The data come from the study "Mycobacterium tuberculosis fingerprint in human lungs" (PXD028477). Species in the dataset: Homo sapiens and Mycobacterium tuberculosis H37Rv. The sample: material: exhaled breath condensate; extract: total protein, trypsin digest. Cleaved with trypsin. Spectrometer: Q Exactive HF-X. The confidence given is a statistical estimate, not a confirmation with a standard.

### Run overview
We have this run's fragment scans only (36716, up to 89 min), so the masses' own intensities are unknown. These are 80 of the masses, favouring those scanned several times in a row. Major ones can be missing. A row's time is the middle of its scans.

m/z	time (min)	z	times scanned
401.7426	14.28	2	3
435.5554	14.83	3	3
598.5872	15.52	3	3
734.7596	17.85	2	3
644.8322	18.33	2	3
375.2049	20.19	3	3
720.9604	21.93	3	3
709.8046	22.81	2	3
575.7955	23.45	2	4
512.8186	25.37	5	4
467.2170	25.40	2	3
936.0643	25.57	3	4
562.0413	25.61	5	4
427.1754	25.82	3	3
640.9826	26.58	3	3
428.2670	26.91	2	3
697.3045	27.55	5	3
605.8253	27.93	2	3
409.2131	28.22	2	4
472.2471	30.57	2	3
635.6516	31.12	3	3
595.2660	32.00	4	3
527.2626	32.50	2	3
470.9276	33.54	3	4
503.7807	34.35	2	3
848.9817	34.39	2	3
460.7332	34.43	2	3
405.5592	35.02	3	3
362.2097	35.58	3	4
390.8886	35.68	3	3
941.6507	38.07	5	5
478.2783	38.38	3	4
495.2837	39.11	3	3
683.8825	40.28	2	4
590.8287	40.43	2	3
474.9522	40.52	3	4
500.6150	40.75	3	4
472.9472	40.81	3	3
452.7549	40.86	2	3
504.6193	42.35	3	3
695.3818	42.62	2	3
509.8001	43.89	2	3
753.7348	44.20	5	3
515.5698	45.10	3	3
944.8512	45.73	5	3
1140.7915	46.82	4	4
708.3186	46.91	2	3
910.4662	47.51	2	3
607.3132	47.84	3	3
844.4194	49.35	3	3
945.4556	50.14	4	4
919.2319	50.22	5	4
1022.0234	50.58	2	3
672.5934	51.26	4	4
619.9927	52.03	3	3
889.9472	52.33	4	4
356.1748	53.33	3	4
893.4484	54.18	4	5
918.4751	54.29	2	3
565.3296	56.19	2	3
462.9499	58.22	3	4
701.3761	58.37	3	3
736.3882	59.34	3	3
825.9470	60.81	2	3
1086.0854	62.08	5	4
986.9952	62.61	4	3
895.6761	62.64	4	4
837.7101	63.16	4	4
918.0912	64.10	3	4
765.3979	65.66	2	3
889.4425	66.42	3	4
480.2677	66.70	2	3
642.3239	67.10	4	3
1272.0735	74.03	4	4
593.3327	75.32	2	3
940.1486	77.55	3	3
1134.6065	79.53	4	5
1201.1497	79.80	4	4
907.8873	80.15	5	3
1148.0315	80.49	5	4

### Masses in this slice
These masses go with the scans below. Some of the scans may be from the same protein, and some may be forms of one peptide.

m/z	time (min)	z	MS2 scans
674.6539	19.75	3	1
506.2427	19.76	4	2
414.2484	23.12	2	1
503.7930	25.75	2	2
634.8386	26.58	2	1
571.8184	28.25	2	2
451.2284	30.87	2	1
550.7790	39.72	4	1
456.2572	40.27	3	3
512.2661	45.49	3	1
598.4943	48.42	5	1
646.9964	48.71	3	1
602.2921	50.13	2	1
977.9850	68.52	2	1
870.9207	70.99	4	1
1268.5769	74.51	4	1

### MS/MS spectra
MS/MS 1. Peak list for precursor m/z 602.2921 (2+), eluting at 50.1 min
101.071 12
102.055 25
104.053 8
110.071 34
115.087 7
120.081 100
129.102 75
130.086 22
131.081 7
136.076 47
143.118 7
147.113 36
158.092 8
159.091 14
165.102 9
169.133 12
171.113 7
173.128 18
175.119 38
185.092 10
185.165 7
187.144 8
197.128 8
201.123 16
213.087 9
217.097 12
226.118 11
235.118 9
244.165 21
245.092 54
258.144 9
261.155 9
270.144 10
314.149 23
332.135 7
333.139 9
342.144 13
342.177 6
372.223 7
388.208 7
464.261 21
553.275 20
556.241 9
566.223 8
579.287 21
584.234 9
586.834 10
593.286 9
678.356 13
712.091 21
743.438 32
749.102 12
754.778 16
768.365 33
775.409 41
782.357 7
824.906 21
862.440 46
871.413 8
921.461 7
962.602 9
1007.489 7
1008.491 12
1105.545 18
Interpreted peaks:
120.08 F immonium
158.09 y1-NH3
175.12 y1
217.10 a2
245.09 b2
314.15 a3
342.14 b3
388.21 y7^2
464.26 y4
579.29 y5
593.29 p-H2O^2
678.36 y6
775.41 y7
862.44 y8
Candidate: N(-17.03)FPSPVDAAFR - 75%

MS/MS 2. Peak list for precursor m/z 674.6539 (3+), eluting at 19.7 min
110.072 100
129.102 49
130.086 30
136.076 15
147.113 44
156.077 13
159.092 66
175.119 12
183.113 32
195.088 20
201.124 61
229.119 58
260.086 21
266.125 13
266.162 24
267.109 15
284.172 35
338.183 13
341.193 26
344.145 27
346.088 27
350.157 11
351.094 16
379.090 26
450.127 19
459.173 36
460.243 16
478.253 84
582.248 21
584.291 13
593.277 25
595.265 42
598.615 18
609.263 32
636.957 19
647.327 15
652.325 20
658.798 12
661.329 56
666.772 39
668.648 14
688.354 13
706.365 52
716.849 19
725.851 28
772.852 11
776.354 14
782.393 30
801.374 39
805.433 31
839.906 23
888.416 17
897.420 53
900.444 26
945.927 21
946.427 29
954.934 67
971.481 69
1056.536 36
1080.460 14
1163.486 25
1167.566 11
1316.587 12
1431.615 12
Interpreted peaks:
110.07 H immonium
129.10 y1-H2O
130.09 y1-NH3
147.11 y1
195.09 internal GH
201.12 a2
229.12 b2
266.13 internal HQ
266.16 y2-H2O
267.11 internal EH
284.17 y2
341.19 y3
344.15 b3
346.09 internal DDD
459.17 b4
460.24 y4-H2O
478.25 y4
584.29 y11-NH3^2
593.28 y5
598.62 y16^3
609.26 b11^2
636.96 y17^3
652.33 y12-H2O^2
658.80 b12^2
661.33 y12^2
668.65 p-H2O^3
688.35 y6-H2O
706.37 y6
716.85 y13-H2O^2
725.85 y13^2
772.85 b14^2
782.39 y14^2
805.43 y7
839.91 y15^2
888.42 y16-H2O^2
897.42 y16^2
945.93 y17-H2O^2
946.43 y17-NH3^2
954.93 y17^2
1056.54 y10
1080.46 b10
1167.57 y11-NH3
1316.59 b12
Candidate: LDDDLEHQGGHVLDHGHK - 99%

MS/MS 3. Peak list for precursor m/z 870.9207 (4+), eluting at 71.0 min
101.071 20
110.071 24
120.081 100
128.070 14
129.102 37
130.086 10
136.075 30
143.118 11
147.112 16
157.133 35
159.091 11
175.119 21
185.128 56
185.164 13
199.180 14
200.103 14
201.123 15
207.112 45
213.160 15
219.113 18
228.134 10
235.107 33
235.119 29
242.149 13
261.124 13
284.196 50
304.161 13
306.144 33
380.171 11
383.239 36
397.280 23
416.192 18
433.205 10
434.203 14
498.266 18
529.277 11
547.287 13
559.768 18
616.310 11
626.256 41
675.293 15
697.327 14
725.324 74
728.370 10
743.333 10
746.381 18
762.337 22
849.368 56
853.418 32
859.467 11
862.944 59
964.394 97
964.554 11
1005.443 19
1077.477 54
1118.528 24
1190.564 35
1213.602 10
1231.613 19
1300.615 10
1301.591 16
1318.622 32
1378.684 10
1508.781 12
Interpreted peaks:
101.07 Q immonium
120.08 F immonium
157.13 internal AL-CO
175.12 y1
185.13 internal AL
200.10 internal QA
207.11 a2
219.11 internal FA
228.13 internal NI
235.11 b2
242.15 internal IQ
261.12 internal M(+15.99)L
304.16 y2
306.14 b3
416.19 b5-H2O
433.21 y3
434.20 b5
529.28 b6-H2O
547.29 b6
728.37 b8-H2O
746.38 b8
762.34 y6
849.37 y7
859.47 b9
964.39 y8
1077.48 y9
1190.56 y10
1300.62 y11-H2O
1301.59 y11-NH3
1318.62 y11
Candidate: SFAAGIQALGGTNINDAM(+15.99)LMAVQLLDSSNQEER - 50%; else SFAAGIQALGGTNINDAMLM(+15.99)AVQLLDSSNQEER - 50%
Localization is not certain.

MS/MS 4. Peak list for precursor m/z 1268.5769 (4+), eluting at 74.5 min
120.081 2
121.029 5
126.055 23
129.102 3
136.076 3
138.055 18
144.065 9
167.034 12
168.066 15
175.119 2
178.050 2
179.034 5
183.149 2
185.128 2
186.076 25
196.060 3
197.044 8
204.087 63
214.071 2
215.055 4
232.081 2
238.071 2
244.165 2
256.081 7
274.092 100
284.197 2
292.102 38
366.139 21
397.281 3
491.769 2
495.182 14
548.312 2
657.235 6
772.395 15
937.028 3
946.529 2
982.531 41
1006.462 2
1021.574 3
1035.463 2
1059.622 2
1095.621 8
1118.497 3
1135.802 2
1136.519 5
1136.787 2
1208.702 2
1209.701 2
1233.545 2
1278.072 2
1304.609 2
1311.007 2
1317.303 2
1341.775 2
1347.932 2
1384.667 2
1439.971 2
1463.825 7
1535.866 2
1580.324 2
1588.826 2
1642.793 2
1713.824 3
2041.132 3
Interpreted peaks: none made
Candidate: no reliable match

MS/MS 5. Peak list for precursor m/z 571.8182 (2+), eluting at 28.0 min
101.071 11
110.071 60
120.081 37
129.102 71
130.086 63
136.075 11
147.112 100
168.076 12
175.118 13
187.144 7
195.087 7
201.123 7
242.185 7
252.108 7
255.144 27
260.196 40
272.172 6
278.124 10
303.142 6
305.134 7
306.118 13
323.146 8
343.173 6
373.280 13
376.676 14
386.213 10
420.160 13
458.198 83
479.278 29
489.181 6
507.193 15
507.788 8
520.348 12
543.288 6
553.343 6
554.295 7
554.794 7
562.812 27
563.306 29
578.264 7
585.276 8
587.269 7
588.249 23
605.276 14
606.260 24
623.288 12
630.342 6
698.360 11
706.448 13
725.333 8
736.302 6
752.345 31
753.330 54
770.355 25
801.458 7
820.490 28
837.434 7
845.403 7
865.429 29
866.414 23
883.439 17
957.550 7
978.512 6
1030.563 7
Interpreted peaks:
101.07 a1
110.07 H immonium
120.08 F immonium
129.10 y1-H2O
130.09 y1-NH3
147.11 y1
168.08 b2-H2O
195.09 internal GH
242.19 y2-H2O
252.11 internal HN
260.20 y2
303.14 b6-H2O^2
305.13 b3-H2O
306.12 b3-NH3
323.15 b3
373.28 y3
376.68 b7-H2O^2
420.16 b4-NH3
479.28 y8^2
507.19 b5-NH3
507.79 y9^2
520.35 y4
562.81 p-H2O^2
563.31 p-NH3^2
605.28 b6-H2O
606.26 b6-NH3
623.29 b6
706.45 y6
752.35 b7-H2O
753.33 b7-NH3
770.36 b7
820.49 y7
865.43 b8-H2O
866.41 b8-NH3
883.44 b8
957.55 y8
978.51 b9-H2O
Candidate: QGHNSVFLIK - 99%

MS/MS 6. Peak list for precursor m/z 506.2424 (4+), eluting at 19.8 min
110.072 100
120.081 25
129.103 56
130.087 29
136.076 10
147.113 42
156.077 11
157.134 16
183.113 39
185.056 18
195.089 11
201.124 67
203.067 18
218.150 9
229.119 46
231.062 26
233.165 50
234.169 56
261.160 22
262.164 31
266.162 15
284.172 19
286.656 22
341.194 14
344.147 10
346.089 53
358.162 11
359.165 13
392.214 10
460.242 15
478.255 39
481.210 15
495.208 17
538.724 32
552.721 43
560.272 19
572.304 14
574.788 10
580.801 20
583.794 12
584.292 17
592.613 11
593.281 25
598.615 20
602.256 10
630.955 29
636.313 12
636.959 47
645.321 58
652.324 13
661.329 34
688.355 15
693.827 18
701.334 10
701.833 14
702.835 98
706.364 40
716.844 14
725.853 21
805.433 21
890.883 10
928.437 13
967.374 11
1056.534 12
Same neutral mass as scan 2, at another charge and at about the same time. The peaks in common include that scan's y5, y6, y7, y10, y12^2, y13^2, y16^3 and y17^3.
Interpreted peaks:
110.07 H immonium
129.10 y1-H2O
130.09 y1-NH3
147.11 y1
195.09 internal GH
201.12 a2
203.07 internal DD-CO
229.12 b2
231.06 internal DD
266.16 y2-H2O
284.17 y2
341.19 y3
344.15 b3
346.09 internal DDD
358.16 internal DLE
460.24 y4-H2O
478.26 y4
560.27 y15^3
583.79 y11-H2O^2
584.29 y11-NH3^2
593.28 y5
598.62 y16^3
636.96 y17^3
652.32 y12-H2O^2
661.33 y12^2
688.36 y6-H2O
706.36 y6
716.84 y13-H2O^2
725.85 y13^2
805.43 y7
1056.53 y10
Candidate: LDDDLEHQGGHVLDHGHK - 99%

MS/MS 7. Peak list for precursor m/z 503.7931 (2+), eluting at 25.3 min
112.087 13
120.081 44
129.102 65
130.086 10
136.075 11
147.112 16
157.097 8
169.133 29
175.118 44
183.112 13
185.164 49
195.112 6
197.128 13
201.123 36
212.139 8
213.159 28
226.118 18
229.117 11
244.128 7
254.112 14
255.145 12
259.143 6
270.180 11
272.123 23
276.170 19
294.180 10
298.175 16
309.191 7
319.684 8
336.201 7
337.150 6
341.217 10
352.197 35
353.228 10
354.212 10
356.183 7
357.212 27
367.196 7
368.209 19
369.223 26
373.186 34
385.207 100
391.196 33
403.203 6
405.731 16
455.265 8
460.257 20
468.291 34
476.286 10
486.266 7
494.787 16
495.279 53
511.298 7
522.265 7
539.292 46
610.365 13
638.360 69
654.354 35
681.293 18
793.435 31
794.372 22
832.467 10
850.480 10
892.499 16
Interpreted peaks:
112.09 R-NH3 immonium
169.13 a2
175.12 y1
195.11 internal PP
197.13 b2
201.12 internal EV-CO
229.12 internal EV
255.15 y2-NH3
294.18 internal VPP
319.68 b6^2
336.20 b3-NH3
352.20 y3-NH3
353.23 b3
368.21 b7^2
369.22 y3
405.73 y7^2
455.27 y8^2
468.29 y4
494.79 p-H2O^2
495.28 p-NH3^2
511.30 a5
522.27 b5-NH3
539.29 b5
610.37 a6
638.36 b6
654.35 y6
793.44 y7-NH3
832.47 b8
892.50 y8-NH3
Candidate: PVRGEVPPR - 99%

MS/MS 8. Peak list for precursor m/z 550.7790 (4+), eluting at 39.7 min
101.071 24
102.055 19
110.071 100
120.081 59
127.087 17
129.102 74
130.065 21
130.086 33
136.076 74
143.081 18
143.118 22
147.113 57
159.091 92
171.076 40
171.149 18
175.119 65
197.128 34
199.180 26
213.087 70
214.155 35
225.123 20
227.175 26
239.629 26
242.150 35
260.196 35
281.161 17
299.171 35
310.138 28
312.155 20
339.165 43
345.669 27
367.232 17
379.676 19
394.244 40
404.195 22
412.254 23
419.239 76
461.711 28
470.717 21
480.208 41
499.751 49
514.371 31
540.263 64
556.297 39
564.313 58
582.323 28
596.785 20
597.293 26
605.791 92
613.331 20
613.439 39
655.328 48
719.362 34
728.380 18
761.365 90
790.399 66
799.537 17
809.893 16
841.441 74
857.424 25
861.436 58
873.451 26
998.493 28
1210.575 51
Interpreted peaks:
101.07 a1
110.07 H immonium
120.08 F immonium
136.08 Y immonium
143.08 internal AA
171.08 internal P(+15.99)G
175.12 y1
197.13 internal VP
213.09 internal PD
214.16 a2
225.12 b2-NH3
242.15 b2
281.16 b3-H2O
299.17 b3
310.14 internal PPD
312.16 internal PDV
394.24 b4-H2O
404.20 y10^3
412.25 b4
419.24 y3
480.21 internal P(+15.99)GPPD
499.75 y8^2
540.26 y14^3
556.30 y4
564.31 b6-H2O
582.32 b6
596.79 y10-H2O^2
605.79 y10^2
655.33 y11^2
719.36 y5
761.37 y13^2
790.40 y6
809.89 y14^2
861.44 y7
873.45 b9-H2O
998.49 y8
1210.58 y10
Candidate: QLGLP(+15.99)GPPDVPDHAAYHPFR - 75%

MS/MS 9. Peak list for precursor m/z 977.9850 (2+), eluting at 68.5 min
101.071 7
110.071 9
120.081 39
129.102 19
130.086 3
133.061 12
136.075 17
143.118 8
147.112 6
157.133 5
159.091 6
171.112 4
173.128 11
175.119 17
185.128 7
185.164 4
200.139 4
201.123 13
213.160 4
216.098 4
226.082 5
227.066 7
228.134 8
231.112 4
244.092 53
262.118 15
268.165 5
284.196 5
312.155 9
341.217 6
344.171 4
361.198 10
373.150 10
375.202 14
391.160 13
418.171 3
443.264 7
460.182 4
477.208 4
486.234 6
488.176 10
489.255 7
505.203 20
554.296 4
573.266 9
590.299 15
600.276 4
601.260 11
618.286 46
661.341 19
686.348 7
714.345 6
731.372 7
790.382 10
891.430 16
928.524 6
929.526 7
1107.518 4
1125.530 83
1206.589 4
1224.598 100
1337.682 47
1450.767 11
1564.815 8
Interpreted peaks:
101.07 Q immonium
120.08 F immonium
159.09 W immonium
175.12 y1
185.16 internal IV-CO
200.14 internal NL-CO
213.16 internal IV
216.10 a2
226.08 b2-H2O
227.07 b2-NH3
228.13 internal NL
244.09 b2
262.12 internal FN
341.22 internal NLI
344.17 y2-NH3
361.20 y2
373.15 b3-H2O
375.20 internal FNL
391.16 b3
477.21 a4
488.18 b4-NH3
489.26 y3
505.20 b4
590.30 y4
600.28 b5-H2O
601.26 b5-NH3
618.29 b5
661.34 y5
714.35 b6-NH3
731.37 b6
790.38 y6
891.43 y7
1107.52 y9-H2O
1125.53 y9
1206.59 y10-H2O
1224.60 y10
1337.68 y11
1450.77 y12
1564.82 y13
Candidate: DQFNLIVFSTEATQWR - 99%

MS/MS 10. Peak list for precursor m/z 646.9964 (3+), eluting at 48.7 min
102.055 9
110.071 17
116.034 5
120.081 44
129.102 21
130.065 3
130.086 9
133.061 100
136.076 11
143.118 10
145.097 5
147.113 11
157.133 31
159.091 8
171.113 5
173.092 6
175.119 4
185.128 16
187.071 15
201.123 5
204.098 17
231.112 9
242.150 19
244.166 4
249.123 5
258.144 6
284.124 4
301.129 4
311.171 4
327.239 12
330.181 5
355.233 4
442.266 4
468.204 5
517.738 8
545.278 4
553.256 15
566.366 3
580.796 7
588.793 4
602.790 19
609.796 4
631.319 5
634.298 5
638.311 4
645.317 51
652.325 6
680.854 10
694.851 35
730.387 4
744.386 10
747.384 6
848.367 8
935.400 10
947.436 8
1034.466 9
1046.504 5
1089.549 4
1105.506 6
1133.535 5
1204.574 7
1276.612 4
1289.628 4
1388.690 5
Interpreted peaks:
102.06 E immonium
110.07 H immonium
116.03 y1-NH3
120.08 F immonium
133.06 y1
143.12 internal LG-CO
145.10 internal TA-CO
157.13 a2
171.11 internal LG
173.09 internal TA
185.13 b2
187.07 y2-NH3
201.12 internal IS
204.10 y2
231.11 internal FT-H2O
242.15 b3
249.12 internal FT
258.14 internal GIS
327.24 a4
355.23 b4
442.27 b5
545.28 b10^2
580.80 b11^2
645.32 b12^2
694.85 b13^2
744.39 b14^2
1089.55 b10
1289.63 b12
1388.69 b13
Candidate: ALGISPFHEHAEVVFTAN - 99%

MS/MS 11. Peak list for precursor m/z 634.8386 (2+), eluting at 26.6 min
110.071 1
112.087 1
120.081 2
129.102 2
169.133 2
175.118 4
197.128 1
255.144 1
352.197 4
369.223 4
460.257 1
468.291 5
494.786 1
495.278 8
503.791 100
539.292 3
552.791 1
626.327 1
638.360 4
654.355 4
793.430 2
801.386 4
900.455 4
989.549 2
Compared with scan 7, the neutral mass is about 262.09 Da heavier. Recurring here: that scan's y1, y3, y4 and y6. Shifted by that mass: that scan's b5 to 801.39 (b7 here), b6 to 900.46 (b8 here).
Interpreted peaks:
112.09 R-NH3 immonium
120.08 F immonium
169.13 internal PV-CO
175.12 y1
197.13 internal PV
255.14 y2-NH3
352.20 y3-NH3
369.22 y3
468.29 y4
494.79 y9-H2O^2
495.28 y9-NH3^2
503.79 y9^2
539.29 internal PVRGE
552.79 y10-NH3^2
626.33 p-NH3^2
638.36 internal PVRGEV
654.36 y6
793.43 y7-NH3
801.39 b7
900.46 b8
989.55 y9-NH3
Candidate: FDPVRGEVPPR - 99%

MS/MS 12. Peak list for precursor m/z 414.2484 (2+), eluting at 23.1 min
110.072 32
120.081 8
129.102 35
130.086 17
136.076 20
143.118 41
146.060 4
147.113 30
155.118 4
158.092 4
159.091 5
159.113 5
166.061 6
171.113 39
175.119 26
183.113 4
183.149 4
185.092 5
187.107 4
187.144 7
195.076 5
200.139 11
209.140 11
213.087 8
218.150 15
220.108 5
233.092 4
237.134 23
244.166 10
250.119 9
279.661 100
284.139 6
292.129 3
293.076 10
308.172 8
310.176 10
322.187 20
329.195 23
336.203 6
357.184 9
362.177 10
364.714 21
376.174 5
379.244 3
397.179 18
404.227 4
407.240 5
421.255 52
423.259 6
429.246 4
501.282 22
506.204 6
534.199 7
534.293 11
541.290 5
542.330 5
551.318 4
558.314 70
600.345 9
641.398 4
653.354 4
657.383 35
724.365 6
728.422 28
Interpreted peaks:
110.07 H immonium
120.08 F immonium
143.12 a2
158.09 y1-NH3
171.11 b2
175.12 y1
209.14 internal VH-CO
237.13 internal VH
279.66 y4^2
308.17 internal AVH
322.19 y2
329.20 y5^2
336.20 internal VHV
364.71 y6^2
379.24 a4
404.23 y3-NH3
407.24 b4
421.26 y3
541.29 y4-NH3
558.31 y4
657.38 y5
728.42 y6
Candidate: VAVHVFR - 99%

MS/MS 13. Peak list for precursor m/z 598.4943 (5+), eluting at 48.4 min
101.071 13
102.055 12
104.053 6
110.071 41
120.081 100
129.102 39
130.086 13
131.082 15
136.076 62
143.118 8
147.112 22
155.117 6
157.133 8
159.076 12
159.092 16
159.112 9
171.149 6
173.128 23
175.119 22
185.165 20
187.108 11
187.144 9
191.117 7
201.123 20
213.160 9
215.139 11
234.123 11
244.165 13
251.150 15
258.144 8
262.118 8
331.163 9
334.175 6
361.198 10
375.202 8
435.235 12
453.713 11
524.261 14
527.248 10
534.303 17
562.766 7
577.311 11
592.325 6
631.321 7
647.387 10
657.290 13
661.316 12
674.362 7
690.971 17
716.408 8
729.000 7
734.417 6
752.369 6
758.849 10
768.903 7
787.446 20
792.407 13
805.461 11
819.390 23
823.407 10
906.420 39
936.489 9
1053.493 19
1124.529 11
Interpreted peaks:
110.07 H immonium
120.08 F immonium
131.08 internal SA-CO
136.08 Y immonium
159.08 internal SA
159.09 W immonium
173.13 internal LS-CO
175.12 y1
185.17 internal LV-CO
187.14 internal LT-CO
201.12 internal LS
213.16 internal LV
215.14 internal LT
251.15 internal HL
331.16 y4^2
361.20 y2
435.24 b4
453.71 y7^2
524.26 y3
527.25 y8^2
534.30 b5
562.77 y9^2
647.39 b6
657.29 y17^3
661.32 y4
690.97 y18^3
716.41 b7-H2O
734.42 b7
758.85 y13^2
787.45 b8-H2O
805.46 b8
819.39 y6
906.42 y7
1053.49 y8
1124.53 y9
Candidate: SPHLVLSALTSDNHGATYAFSGTHYWR - 99%

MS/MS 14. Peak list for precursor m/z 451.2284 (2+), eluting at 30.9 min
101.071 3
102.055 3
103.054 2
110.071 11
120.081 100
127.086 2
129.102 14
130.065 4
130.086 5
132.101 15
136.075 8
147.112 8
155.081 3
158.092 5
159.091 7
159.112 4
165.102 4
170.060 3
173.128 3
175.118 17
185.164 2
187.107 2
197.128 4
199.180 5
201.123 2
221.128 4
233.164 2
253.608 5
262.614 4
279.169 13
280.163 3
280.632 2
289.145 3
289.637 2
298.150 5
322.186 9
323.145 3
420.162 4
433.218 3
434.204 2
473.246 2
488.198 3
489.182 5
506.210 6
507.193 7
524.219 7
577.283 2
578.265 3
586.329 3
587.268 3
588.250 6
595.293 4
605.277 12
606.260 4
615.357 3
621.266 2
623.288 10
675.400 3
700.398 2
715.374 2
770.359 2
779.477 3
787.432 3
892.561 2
Relative to scan 5, the neutral mass is about 241.18 Da lighter. Recurring here: scan 5's b3, b6 and b7. Moved by the same mass: that scan's y3 to 132.10 (y1 here), y4 to 279.17 (y2 here).
Interpreted peaks:
101.07 a1
110.07 H immonium
120.08 F immonium
132.10 y1
158.09 a2
159.11 internal SV-CO
187.11 internal SV
253.61 b5-H2O^2
262.61 b5^2
279.17 y2
323.15 b3
420.16 b4-NH3
506.21 b5-H2O
507.19 b5-NH3
524.22 b5
595.29 a6
605.28 b6-H2O
606.26 b6-NH3
623.29 b6
770.36 b7
Candidate: QGHNSVFL - 95%

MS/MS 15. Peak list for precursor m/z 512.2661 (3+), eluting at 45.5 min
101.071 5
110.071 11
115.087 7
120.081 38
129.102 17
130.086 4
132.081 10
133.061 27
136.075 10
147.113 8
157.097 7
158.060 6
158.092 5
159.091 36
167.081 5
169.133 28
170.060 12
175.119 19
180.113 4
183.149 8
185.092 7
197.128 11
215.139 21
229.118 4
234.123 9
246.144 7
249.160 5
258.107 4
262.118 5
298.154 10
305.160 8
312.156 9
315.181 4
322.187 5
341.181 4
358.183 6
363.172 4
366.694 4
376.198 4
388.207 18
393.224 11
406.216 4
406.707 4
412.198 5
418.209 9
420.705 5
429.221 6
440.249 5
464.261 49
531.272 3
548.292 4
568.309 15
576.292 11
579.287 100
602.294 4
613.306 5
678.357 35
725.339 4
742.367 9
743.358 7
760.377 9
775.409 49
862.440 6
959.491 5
Interpreted peaks:
120.08 F immonium
157.10 internal PS-CO
158.09 b2^2
159.09 W immonium
167.08 internal PS-H2O
169.13 internal PV-CO
175.12 y1
185.09 internal PS
197.13 internal PV
234.12 internal NF-CO
258.11 internal DAA
262.12 internal NF
298.15 b2-NH3
305.16 y2-NH3
312.16 internal PVD
315.18 b2
322.19 y2
376.20 y3-NH3
388.21 y7^2
393.22 y3
412.20 b3-NH3
420.71 b7-NH3^2
429.22 b3
464.26 y4
576.29 b4
579.29 y5
602.29 y11-NH3^2
678.36 y6
742.37 b6-H2O
760.38 b6
775.41 y7
862.44 y8
959.49 y9
Candidate: WKNFPSPVDAAFR - 99%

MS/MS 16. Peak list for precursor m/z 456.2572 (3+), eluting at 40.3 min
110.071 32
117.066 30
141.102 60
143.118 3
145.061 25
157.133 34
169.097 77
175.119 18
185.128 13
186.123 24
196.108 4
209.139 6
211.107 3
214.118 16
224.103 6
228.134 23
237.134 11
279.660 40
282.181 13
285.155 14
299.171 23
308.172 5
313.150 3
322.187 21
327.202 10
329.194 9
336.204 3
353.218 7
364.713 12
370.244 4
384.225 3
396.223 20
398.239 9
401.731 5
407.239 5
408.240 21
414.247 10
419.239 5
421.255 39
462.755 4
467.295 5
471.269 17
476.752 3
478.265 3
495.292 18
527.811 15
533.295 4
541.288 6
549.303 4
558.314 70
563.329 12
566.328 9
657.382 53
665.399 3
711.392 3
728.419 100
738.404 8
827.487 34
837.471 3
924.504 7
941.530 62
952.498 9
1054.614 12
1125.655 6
Relative to scan 12, this peptide measures about 539.27 Da heavier. Shared peaks include scan 12's y2, y3, y4, y4^2, y5, y5^2, y6 and y6^2.
Interpreted peaks:
110.07 H immonium
117.07 a2
141.10 internal PA-CO
145.06 b2
157.13 internal AI-CO
169.10 internal PA
175.12 y1
185.13 internal AI
209.14 internal VH-CO
214.12 a3
224.10 b3-H2O
228.13 internal IN
237.13 internal VH
279.66 y4^2
282.18 internal PAI
285.16 a4
299.17 internal AIN
308.17 internal AVH
313.15 b4
322.19 y2
327.20 internal INV
329.19 y5^2
336.20 internal VHV
364.71 y6^2
384.23 internal NVAV
396.22 internal PAIN
398.24 internal AINV
407.24 internal VAVH
408.24 y11^3
414.25 y7^2
421.26 y3
462.76 y8-NH3^2
471.27 y8^2
495.29 internal PAINV
527.81 y9^2
541.29 y4-NH3
558.31 y4
563.33 y10^2
566.33 internal PAINVA
657.38 y5
711.39 y6-NH3
728.42 y6
827.49 y7
924.50 y8-NH3
941.53 y8
1054.61 y9
1125.66 y10
Candidate: GSPAINVAVHVFR - 99%

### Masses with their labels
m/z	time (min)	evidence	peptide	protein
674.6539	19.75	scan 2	LDDDLEHQGGHVLDHGHK	KNG1
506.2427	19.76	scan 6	LDDDLEHQGGHVLDHGHK	KNG1
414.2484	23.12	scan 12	VAVHVFR	TTR
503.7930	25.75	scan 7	PVRGEVPPR	HPX
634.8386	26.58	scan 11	FDPVRGEVPPR	HPX
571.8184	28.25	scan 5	QGHNSVFLIK	HPX
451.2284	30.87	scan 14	QGHNSVFL	HPX
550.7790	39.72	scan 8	QLGLP(+15.99)GPPDVPDHAAYHPFR (uncertain)	ITIH4, if the peptide is right
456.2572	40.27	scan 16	GSPAINVAVHVFR	TTR
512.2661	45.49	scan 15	WKNFPSPVDAAFR	HPX
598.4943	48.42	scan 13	SPHLVLSALTSDNHGATYAFSGTHYWR	HPX
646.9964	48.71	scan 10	ALGISPFHEHAEVVFTAN	TTR
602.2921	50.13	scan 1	N(-17.03)FPSPVDAAFR (uncertain)	HPX, if the peptide is right
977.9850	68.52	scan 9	DQFNLIVFSTEATQWR	ITIH4
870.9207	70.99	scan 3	SFAAGIQALGGTNINDAM(+15.99)LMAVQLLDSSNQEER (site uncertain)	ITIH4
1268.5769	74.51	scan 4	unassigned	-

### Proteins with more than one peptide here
- Scans 3 and 9: 2 peptides of Inter-alpha-trypsin inhibitor heavy chain H4 (ITIH4, Q14624). These scans cover residues 308-323 and 339-371 of its 930 residues. Scan 8 may belong here too.
- Scans 5, 7, 11, 13, 14 and 15: 6 peptides of Hemopexin (HPX, P02790). These scans cover residues 90-112, 209-219 and 258-284 of its 462 residues. Scan 1 may belong here too.
- Scans 10, 12 and 16: 3 peptides of Transthyretin (TTR, P02766). These scans cover residues 42-54 and 101-118 of its 147 residues.